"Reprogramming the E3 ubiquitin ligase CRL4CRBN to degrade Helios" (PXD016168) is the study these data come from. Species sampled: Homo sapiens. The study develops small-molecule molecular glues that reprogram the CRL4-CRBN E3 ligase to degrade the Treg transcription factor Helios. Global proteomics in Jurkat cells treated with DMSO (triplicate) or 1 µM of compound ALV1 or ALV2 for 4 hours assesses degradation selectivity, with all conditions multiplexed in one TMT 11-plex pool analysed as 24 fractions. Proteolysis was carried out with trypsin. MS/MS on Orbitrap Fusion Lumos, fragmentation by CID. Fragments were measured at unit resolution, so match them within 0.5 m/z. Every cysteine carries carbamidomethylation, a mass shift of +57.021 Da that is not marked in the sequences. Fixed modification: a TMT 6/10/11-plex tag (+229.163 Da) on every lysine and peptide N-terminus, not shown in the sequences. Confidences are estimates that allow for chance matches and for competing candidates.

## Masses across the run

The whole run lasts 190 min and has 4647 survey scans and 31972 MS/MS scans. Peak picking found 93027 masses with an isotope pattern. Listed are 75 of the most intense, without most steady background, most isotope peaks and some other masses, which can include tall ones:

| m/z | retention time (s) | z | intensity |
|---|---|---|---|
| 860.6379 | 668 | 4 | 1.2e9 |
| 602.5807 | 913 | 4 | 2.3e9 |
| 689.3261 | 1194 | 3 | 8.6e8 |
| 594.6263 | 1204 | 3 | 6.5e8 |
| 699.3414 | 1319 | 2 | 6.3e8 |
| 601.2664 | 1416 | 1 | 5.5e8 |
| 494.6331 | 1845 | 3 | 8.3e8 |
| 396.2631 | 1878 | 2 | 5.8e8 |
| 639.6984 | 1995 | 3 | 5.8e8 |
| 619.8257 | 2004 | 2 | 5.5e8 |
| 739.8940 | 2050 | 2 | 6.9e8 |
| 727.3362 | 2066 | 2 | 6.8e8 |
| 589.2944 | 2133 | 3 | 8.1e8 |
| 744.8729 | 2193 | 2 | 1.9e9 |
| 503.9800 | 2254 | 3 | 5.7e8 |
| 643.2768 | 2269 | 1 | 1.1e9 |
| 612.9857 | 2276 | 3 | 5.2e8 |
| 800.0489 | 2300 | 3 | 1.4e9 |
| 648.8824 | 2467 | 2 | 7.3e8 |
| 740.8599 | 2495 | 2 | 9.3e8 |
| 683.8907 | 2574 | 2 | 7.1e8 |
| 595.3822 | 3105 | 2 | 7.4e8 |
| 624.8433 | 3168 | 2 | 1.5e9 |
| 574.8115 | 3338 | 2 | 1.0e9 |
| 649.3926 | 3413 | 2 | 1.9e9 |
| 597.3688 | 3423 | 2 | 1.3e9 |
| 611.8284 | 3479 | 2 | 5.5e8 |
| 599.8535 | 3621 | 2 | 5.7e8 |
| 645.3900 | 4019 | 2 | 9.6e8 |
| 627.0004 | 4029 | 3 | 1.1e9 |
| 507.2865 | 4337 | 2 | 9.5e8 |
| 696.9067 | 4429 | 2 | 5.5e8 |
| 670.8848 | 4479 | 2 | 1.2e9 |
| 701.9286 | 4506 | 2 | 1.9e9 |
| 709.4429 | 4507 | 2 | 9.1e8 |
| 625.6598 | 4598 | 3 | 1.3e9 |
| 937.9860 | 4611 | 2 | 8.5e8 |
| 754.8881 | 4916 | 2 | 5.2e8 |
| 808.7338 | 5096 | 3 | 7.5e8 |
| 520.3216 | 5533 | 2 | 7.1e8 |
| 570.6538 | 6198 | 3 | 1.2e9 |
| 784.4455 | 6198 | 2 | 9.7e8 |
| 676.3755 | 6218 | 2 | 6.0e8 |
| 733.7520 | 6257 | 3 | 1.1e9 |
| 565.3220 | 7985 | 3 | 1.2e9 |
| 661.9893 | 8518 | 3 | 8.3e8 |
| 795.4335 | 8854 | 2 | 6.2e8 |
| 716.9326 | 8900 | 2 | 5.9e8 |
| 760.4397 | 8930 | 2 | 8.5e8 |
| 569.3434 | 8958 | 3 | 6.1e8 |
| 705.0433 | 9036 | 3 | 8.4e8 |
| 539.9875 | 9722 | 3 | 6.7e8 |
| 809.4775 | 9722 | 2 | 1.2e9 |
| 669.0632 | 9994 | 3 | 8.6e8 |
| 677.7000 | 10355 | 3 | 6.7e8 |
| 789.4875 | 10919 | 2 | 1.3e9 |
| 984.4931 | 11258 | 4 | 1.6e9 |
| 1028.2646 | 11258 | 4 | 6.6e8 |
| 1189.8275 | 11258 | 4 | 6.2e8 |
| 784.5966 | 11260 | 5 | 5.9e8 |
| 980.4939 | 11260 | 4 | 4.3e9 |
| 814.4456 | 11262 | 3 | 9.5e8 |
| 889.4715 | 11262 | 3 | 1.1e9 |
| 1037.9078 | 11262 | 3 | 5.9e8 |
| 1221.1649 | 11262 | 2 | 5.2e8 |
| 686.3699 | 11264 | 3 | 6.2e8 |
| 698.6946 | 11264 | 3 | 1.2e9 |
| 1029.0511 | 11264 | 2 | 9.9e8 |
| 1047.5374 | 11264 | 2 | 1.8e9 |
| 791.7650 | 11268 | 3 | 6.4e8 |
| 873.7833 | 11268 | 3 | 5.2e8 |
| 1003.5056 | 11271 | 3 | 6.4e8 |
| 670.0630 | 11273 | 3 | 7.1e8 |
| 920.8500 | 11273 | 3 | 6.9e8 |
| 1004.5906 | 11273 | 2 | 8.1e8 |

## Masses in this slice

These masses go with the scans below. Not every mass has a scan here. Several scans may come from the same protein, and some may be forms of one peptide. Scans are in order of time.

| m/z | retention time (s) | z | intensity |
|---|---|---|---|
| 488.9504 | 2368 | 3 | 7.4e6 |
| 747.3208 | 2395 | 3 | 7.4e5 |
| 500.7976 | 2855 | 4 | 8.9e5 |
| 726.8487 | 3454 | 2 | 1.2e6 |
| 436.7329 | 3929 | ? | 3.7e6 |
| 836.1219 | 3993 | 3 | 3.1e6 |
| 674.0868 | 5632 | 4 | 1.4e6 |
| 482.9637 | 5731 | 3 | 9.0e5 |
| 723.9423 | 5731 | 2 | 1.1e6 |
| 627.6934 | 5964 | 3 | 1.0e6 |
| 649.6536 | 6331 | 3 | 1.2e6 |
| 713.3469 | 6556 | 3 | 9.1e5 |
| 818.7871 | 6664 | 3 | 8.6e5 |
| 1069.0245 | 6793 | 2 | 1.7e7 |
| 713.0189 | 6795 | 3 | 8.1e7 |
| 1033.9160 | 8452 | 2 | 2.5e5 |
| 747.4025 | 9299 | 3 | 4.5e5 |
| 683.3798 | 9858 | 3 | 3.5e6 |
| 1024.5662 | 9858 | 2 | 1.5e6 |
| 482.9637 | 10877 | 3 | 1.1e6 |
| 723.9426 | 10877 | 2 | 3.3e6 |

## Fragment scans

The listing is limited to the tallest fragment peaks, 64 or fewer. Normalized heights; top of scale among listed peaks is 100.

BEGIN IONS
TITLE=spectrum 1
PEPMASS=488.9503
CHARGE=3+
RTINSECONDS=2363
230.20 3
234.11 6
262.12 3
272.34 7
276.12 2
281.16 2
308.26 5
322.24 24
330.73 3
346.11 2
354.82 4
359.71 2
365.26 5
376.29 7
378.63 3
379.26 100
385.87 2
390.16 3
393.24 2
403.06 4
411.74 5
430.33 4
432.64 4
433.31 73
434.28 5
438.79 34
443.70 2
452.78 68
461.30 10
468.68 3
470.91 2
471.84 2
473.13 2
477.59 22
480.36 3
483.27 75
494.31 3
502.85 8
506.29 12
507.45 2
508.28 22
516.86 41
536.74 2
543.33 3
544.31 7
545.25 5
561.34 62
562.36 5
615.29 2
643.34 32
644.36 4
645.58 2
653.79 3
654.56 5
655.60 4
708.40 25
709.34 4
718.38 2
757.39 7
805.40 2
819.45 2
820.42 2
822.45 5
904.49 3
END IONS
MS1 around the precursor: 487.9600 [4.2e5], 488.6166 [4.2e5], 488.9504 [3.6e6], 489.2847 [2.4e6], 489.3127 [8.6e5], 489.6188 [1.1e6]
Peptide candidates:
1. YLHNFQGK (prob. 99%)
Matched peaks:
379.26 b4(2+)
483.27 p-18(3+)
433.31 y2
452.78 b5(2+)
561.34 y3
516.86 b6(2+)
643.34 b3
708.40 y4
322.24 b3(2+)
506.29 b2
376.29 y1
544.31 y3-17
757.39 b4
434.28 y2 isotope
562.36 y3 isotope
822.45 y5
411.74 y5(2+)
365.26 a1
354.82 y4(2+)
644.36 b3 isotope
709.34 y4 isotope
480.36 y6(2+)
904.49 b5
543.33 y3-18
507.45 b2 isotope
393.24 b1

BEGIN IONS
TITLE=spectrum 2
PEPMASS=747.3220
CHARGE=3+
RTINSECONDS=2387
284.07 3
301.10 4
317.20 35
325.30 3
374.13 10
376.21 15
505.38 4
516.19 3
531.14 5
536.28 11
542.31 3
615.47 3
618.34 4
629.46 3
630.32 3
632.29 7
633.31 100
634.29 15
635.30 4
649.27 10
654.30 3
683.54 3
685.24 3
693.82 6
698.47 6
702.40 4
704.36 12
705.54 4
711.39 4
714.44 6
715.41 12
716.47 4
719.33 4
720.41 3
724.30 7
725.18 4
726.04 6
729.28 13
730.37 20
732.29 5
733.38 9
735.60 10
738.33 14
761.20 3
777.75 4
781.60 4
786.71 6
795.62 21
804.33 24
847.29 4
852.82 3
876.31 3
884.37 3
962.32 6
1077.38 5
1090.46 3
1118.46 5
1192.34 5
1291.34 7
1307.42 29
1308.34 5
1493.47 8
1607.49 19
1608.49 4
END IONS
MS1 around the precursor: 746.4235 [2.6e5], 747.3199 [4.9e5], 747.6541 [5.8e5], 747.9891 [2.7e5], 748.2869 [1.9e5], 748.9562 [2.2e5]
Peptide candidates: unassigned

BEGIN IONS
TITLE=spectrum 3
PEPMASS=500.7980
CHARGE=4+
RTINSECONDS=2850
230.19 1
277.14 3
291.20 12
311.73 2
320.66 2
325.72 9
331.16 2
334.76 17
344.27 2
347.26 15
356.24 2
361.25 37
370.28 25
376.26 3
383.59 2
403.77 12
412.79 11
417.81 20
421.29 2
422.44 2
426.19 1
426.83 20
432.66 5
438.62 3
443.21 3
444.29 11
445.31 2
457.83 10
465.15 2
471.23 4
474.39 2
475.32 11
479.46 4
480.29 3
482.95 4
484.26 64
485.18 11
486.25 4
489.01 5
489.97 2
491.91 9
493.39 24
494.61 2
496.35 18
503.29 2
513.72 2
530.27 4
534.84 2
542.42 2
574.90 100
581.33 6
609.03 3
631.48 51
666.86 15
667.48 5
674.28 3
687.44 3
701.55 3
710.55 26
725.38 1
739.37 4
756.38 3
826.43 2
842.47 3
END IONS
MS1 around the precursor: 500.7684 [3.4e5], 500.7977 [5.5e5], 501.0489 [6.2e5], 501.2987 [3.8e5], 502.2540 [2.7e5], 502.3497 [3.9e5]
Peptide candidates:
1. TLHSAIYAARPDVK (prob. 99%)
Matched peaks:
574.90 y8(2+)
484.26 y7-18(2+)
631.48 y9(2+)
710.55 y11(2+)
370.28 b5(2+)
493.39 y7(2+)
426.83 b6(2+)
496.35 p-18(4+)
334.76 b4(2+)
666.86 y10(2+)
291.20 b3(2+)
444.29 b2
475.32 y2
457.83 y6(2+)
581.33 b3
739.37 b5
376.26 y1
687.44 y4
445.31 b2 isotope

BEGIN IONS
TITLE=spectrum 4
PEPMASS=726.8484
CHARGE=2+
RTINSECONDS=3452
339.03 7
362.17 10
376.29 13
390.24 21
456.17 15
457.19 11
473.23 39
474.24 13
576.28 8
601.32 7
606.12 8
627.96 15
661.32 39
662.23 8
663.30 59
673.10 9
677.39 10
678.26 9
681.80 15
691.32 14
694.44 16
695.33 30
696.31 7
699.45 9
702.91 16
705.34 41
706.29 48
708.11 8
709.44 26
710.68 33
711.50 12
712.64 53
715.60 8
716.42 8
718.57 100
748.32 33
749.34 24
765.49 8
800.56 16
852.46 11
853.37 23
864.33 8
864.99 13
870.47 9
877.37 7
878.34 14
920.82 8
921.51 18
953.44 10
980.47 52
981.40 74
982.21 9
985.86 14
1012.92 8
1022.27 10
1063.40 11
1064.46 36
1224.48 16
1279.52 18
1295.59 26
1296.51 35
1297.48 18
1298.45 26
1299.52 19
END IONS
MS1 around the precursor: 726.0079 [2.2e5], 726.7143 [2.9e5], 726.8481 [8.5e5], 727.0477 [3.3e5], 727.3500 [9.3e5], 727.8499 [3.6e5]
Peptide candidates:
1. CWEFQPSNR (prob. 99%)
Matched peaks:
980.47 b5
705.34 b3
473.23 y4
748.32 y6
390.24 b1
474.24 y4 isotope
376.29 y3
852.46 b4
1063.40 y8
362.17 a1
677.39 a3
576.28 b2
877.37 y7
601.32 y5

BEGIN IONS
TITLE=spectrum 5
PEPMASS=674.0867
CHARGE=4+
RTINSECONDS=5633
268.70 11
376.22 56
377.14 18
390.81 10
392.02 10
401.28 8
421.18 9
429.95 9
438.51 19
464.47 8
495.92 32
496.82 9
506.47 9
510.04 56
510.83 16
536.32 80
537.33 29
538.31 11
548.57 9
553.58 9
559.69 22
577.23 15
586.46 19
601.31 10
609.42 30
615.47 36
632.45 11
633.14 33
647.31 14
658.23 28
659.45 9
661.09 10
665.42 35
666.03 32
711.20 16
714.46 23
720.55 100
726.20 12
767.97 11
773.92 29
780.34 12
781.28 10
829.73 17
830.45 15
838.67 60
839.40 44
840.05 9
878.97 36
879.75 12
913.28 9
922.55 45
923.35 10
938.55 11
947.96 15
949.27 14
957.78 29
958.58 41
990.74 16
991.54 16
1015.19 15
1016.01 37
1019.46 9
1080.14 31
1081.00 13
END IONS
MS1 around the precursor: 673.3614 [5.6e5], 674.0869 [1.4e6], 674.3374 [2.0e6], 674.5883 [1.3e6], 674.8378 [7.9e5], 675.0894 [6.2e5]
Peptide candidates:
1. HFSISGCPLYHNLSADECK (prob. 99%)
Matched peaks:
536.32 y2
838.67 y12(2+)
510.04 b7(2+)
376.22 y1
665.42 y3
537.33 y2 isotope
957.78 b15(2+)
714.46 b4
377.14 y1 isotope
990.74 y15(2+)
1015.19 b16(2+)
647.31 y3-18
780.34 y4
938.55 y6
268.70 y2(2+)
390.81 y4(2+)
601.31 b3
429.95 b6(2+)
401.28 b5(2+)

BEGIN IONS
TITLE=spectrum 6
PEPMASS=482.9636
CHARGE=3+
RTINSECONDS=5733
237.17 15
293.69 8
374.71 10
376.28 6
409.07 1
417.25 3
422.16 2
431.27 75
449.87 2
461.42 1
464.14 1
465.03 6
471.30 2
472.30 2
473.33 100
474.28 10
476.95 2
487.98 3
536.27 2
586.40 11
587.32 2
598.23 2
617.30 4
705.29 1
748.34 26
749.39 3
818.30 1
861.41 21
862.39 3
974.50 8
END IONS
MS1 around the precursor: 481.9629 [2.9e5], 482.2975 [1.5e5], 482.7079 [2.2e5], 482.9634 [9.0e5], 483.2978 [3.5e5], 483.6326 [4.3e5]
Peptide candidates:
1. ASTAGMILPK (prob. 99%)
Matched peaks:
473.33 y2
431.27 b7(2+)
748.34 b6
861.41 b7
237.17 y2(2+)
586.40 y3
474.28 y2 isotope
374.71 b6(2+)
293.69 y3(2+)
974.50 b8
376.28 y1
617.30 b5
749.39 b6 isotope
487.98 b8(2+)
862.39 b7 isotope
536.27 b9(2+)
587.32 y3 isotope

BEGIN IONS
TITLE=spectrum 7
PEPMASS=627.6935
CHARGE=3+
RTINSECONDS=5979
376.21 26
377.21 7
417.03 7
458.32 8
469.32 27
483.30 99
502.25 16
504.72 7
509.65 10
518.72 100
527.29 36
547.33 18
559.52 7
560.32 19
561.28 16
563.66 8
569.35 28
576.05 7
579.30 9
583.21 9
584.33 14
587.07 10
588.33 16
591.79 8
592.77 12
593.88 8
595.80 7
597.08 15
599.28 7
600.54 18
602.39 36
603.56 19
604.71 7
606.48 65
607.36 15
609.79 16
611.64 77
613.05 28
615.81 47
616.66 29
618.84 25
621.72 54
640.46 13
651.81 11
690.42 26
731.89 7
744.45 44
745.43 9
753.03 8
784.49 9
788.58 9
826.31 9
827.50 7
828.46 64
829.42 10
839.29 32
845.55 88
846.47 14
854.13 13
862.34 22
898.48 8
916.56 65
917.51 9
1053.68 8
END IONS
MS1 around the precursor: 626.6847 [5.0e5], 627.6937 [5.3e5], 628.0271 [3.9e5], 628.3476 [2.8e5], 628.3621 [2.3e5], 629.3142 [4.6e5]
Peptide candidates:
1. AVTTPEHATLETILR (prob. 99%)
Matched peaks:
518.72 b8(2+)
483.30 b7(2+) or b3-18
845.55 y7
916.56 y8
828.46 b6
621.72 p-18(3+)
744.45 y6
602.39 b4
527.29 y9(2+)
569.35 b9(2+)
690.42 b11(2+)
603.56 b4 isotope
560.32 b9-18(2+)
502.25 y4
846.47 y7 isotope
584.33 b4-18
640.46 y11(2+)
854.13 b14(2+)
829.42 b6 isotope
788.58 b13-18(2+)
745.43 y6 isotope
917.51 y8 isotope
591.79 y10(2+)
1053.68 y9
731.89 b12-18(2+)

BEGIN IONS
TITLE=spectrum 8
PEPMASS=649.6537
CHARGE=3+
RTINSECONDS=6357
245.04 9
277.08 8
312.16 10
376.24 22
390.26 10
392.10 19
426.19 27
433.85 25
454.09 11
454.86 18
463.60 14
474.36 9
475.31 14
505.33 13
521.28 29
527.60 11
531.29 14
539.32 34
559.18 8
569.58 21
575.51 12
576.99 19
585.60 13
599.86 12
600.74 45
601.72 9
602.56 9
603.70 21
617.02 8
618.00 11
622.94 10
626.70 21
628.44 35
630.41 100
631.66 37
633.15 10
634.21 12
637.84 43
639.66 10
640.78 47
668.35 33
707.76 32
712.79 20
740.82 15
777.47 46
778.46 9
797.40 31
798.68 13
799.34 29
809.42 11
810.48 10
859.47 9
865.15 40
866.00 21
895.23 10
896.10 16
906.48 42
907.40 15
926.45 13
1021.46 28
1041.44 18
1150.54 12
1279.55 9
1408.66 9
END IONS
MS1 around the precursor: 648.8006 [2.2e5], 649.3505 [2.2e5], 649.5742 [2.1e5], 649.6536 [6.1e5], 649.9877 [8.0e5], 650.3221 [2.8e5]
Peptide candidates:
1. PFGVFEDEEELNHR (prob. 99%)
Matched peaks:
630.41 b4
640.78 b9(2+)
777.47 b5
906.48 b6
539.32 y4
668.35 y5
797.40 y6
521.28 y8(2+) or y4-18
1021.46 b7
426.19 y3
454.86 y7-18(2+)
1041.44 y8
907.40 b6 isotope
463.60 y7(2+)
531.29 b3
926.45 y7
1150.54 b8
809.42 b12-18(2+)
312.16 y2
778.46 b5 isotope
1408.66 b10
474.36 b2
1279.55 b9

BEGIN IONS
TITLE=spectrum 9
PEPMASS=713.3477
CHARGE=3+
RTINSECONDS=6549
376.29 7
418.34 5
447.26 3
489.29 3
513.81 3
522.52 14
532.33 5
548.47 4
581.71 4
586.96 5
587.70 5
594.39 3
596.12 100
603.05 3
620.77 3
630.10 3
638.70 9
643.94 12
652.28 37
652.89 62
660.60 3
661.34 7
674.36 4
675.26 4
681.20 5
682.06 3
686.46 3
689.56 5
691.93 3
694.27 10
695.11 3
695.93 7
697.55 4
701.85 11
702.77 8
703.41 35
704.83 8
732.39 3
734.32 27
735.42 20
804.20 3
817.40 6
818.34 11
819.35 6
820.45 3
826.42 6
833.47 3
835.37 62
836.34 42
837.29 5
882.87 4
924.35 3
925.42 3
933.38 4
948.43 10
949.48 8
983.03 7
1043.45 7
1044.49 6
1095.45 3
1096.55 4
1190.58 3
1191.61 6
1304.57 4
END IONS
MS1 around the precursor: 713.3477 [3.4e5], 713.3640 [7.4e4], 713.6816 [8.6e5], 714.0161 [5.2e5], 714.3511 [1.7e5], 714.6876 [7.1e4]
Peptide candidates:
1. WEESGPQFITN[Deamidated]SEEVR (prob. 80%)
Matched peaks:
596.12 b8(2+)
835.37 y7
836.34 y7 isotope
652.28 b9(2+)
734.32 y6
522.52 b7(2+)
818.34 b5
694.27 b10-18(2+) or b10-17(2+)
948.43 y8
1043.45 b7
817.40 y7-18
819.35 b5 isotope
532.33 y4
674.36 b3
548.47 y9(2+)
1190.58 b8
1095.45 y9

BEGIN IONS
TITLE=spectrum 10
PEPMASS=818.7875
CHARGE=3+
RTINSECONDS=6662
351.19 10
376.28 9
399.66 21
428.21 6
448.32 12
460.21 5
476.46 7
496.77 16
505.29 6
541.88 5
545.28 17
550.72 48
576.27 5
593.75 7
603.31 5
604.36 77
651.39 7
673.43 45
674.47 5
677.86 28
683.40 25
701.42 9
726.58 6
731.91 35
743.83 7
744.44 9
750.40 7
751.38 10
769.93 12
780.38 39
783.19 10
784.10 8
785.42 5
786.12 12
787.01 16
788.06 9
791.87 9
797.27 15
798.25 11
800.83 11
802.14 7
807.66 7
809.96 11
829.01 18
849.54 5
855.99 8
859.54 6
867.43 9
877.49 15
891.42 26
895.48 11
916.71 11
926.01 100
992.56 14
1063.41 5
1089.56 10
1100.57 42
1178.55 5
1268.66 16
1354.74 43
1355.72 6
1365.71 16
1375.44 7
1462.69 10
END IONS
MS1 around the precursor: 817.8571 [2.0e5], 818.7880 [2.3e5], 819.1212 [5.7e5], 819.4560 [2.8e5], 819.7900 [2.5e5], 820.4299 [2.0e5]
Peptide candidates:
1. VFQPPPPPPPAPSGDAPAEK (prob. 99%)
Matched peaks:
926.01 y17(2+)
604.36 b3
550.72 y9(2+)
673.43 y4
1354.74 b11
1100.57 y9
780.38 y14(2+)
731.91 y13(2+)
677.86 b11(2+)
891.42 b16(2+)
683.40 y12(2+) or b4-18
829.01 y15(2+)
545.28 b8(2+)
1268.66 y11
496.77 b7(2+)
1365.71 y12
877.49 y16(2+) or b6-18
992.56 b7
448.32 a2
769.93 b13(2+)
895.48 b6
1089.56 b8
351.19 b4(2+)
1462.69 y13
701.42 b4
376.28 y1
744.44 y5
855.99 b15(2+)
476.46 b2
505.29 y2
859.54 y6
726.58 b12(2+)
1355.72 b11 isotope
1063.41 y19(2+)

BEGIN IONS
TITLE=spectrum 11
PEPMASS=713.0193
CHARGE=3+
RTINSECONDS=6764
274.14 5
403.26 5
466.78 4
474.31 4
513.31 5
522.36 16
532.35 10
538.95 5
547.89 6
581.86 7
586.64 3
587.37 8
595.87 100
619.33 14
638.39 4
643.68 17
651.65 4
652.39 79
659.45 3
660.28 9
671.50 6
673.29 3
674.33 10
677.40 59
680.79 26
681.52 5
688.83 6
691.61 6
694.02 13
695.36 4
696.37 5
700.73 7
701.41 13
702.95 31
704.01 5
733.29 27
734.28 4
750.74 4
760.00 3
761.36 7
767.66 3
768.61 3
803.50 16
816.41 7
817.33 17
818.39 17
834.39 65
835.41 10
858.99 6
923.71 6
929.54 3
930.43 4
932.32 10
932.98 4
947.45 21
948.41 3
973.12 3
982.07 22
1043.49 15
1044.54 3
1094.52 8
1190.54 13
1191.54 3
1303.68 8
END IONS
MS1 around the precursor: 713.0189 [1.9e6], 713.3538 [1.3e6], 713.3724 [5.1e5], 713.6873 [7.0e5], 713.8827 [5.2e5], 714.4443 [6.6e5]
Peptide candidates:
1. WEESGPQFITNSEEVR (prob. 99%)
Matched peaks:
595.87 b8(2+)
652.39 b9(2+)
834.39 y7
702.95 b10(2+)
733.29 y6
982.07 b15(2+)
947.45 y8
817.33 y7-17
522.36 b7(2+)
803.50 b12(2+)
1043.49 b7
619.33 y5
1190.54 b8
694.02 b10-18(2+)
932.32 b14(2+)
835.41 y7 isotope
532.35 y4
674.33 b3
660.28 y11(2+)
1094.52 y9
1303.68 b9
816.41 y7-18
761.36 b4
688.83 y12(2+)
858.99 b13-18(2+)
547.89 y9(2+)
274.14 y2
403.26 y3
930.43 y8-17
474.31 y8(2+)
734.28 y6 isotope
1191.54 b8 isotope
760.00 b11(2+)
948.41 y8 isotope
1044.54 b7 isotope

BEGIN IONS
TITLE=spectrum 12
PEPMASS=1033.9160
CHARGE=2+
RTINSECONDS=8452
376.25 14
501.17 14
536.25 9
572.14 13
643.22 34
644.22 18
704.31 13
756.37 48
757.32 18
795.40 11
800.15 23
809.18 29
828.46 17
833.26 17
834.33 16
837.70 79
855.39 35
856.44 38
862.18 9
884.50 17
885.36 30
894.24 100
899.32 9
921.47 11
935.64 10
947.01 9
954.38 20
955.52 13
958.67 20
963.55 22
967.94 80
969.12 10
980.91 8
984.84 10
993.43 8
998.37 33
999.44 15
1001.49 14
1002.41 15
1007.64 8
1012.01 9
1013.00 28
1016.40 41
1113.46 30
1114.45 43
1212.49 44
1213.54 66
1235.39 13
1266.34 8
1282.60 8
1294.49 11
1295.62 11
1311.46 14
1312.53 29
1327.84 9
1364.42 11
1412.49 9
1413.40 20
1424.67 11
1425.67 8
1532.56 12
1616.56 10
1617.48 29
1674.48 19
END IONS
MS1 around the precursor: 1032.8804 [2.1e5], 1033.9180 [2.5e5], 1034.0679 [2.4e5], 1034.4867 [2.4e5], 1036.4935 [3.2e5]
Peptide candidates:
1. EESEESDDDM[Oxidation]GFGLFD (prob. 90%)
Matched peaks:
833.26 b5
376.25 y3-18
704.31 b4
1616.56 b12
1412.49 b10
899.32 y8-18
1007.64 a7

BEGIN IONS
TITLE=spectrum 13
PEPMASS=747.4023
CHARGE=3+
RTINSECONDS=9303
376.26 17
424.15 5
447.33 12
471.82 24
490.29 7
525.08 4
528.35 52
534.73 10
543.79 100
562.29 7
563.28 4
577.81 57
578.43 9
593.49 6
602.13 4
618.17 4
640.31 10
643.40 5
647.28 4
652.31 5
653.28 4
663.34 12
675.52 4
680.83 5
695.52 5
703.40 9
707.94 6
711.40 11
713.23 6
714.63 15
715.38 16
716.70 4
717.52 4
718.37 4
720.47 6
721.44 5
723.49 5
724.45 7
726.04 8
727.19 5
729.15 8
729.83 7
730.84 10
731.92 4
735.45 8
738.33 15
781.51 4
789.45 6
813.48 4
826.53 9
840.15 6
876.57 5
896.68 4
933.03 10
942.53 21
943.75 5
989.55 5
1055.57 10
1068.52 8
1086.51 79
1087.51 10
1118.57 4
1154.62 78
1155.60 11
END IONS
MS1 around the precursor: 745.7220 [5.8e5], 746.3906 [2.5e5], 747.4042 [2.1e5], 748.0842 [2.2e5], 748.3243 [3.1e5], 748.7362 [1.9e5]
Peptide candidates:
1. M[Oxidation]LPPEELVPYYTDAK (prob. 99%)
Matched peaks:
543.79 y7(2+)
1086.51 y7
1154.62 b8
577.81 b8(2+)
528.35 b7(2+)
471.82 b6(2+)
942.53 b6
376.26 y1
714.63 y10(2+)
447.33 y2
663.34 y4
1155.60 b8 isotope
1055.57 b7
534.73 y7-18(2+)
1087.51 y7 isotope
826.53 y5
1068.52 y7-18
490.29 b2
562.29 y3
593.49 y8(2+)
707.94 b10(2+)
789.45 b11(2+)
989.55 y6
813.48 b5

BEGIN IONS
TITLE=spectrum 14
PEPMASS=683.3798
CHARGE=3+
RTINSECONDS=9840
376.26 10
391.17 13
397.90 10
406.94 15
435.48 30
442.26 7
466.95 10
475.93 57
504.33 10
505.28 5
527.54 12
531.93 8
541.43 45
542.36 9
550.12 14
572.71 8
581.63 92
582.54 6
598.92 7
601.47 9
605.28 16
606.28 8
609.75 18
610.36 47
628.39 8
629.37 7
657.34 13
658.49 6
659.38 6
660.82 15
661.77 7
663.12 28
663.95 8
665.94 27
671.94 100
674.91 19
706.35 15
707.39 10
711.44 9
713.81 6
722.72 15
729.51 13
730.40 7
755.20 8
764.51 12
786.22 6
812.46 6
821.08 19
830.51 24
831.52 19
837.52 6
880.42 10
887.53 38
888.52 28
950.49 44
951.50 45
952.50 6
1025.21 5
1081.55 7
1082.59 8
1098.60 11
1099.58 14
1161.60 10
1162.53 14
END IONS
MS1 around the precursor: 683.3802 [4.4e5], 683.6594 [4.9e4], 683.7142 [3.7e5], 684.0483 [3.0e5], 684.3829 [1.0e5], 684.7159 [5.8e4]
Peptide candidates:
1. VIVSTTGPNPFTTLTDR (prob. 99%)
Matched peaks:
671.94 b11(2+)
581.63 y10(2+)
475.93 y8(2+)
541.43 b3
950.49 y8
887.53 b7
830.51 b6
609.75 y11(2+)
605.28 y5
722.72 b12(2+)
706.35 y6
660.82 y12(2+)
550.12 b9(2+)
391.17 y3
729.51 b5
1098.60 b9
1161.60 y10
504.33 y4
542.36 b3 isotope
628.39 b4
606.28 y5 isotope
730.40 b5 isotope
1081.55 b9-17
442.26 b2
812.46 b6-18

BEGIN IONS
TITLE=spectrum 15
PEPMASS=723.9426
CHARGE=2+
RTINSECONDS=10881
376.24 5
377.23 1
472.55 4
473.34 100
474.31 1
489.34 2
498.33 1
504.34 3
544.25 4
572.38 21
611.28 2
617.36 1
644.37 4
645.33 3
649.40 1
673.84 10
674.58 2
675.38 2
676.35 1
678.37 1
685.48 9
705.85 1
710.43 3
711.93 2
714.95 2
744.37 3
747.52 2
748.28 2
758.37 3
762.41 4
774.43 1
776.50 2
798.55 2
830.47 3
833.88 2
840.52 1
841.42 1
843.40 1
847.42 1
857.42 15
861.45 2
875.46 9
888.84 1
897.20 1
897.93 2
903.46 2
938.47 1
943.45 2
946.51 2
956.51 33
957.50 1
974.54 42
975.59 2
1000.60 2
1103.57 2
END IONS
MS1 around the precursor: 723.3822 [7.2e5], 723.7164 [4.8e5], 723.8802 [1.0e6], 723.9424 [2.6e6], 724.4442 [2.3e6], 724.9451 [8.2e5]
Same neutral mass as scan 6, in a different charge state, but 86 min later. Shared peaks include that scan's b8, y1 and y2.
Peptide candidates:
1. ASTAGMILPK (prob. 95%)
Matched peaks:
473.34 y2
974.54 b8
956.51 b8-18
376.24 y1
830.47 y5
714.95 p-18(2+)
975.59 b8 isotope
474.31 y2 isotope
377.23 y1 isotope
957.50 b8-18 isotope

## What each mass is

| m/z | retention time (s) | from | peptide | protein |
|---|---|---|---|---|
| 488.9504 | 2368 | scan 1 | YLHNFQGK | KAT7 |
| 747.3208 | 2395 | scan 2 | unlabelled | - |
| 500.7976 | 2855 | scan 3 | TLHSAIYAARPDVK | ADD1 |
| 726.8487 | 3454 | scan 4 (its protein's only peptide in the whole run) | CWEFQPSNR | JAK1 (rests on one peptide) |
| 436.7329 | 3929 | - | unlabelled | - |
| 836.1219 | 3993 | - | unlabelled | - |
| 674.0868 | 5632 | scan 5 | HFSISGCPLYHNLSADECK | KAT7 |
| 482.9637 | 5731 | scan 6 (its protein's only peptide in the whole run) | ASTAGMILPK | MNX1 (rests on one peptide) |
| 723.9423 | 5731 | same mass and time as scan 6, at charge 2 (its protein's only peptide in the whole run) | ASTAGMILPK | MNX1 (rests on one peptide) |
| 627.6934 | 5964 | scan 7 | AVTTPEHATLETILR | ZBTB40 |
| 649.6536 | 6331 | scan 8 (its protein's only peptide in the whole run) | PFGVFEDEEELNHR | PAPOLG (rests on one peptide) |
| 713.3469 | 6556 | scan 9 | WEESGPQFITN[Deamidated]SEEVR (uncertain) | MAD2L1, if the peptide is right |
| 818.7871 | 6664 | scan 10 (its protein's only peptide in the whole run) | VFQPPPPPPPAPSGDAPAEK | PPP1R9B (rests on one peptide) |
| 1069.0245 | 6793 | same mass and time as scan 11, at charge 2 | WEESGPQFITNSEEVR | MAD2L1 |
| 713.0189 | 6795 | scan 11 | WEESGPQFITNSEEVR | MAD2L1 |
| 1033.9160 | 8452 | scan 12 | EESEESDDDM[Oxidation]GFGLFD | RPLP2 (or a close relative) |
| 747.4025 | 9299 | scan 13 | M[Oxidation]LPPEELVPYYTDAK | MRPL15 |
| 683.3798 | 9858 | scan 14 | VIVSTTGPNPFTTLTDR | ADD1 |
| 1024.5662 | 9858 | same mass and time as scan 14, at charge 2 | VIVSTTGPNPFTTLTDR | ADD1 |
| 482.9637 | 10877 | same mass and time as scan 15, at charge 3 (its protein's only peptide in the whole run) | ASTAGMILPK | MNX1 (rests on one peptide) |
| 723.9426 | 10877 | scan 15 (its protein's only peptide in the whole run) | ASTAGMILPK | MNX1 (rests on one peptide) |

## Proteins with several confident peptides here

- Scans 1 and 5: 2 peptides of Histone acetyltransferase KAT7 (KAT7, O95251). These scans cover residues 203-221 and 530-537 of its 611 residues.
- Scans 3 and 14: 2 peptides of Alpha-adducin (ADD1, P35611). These scans cover residues 222-235 and 554-570 of its 737 residues.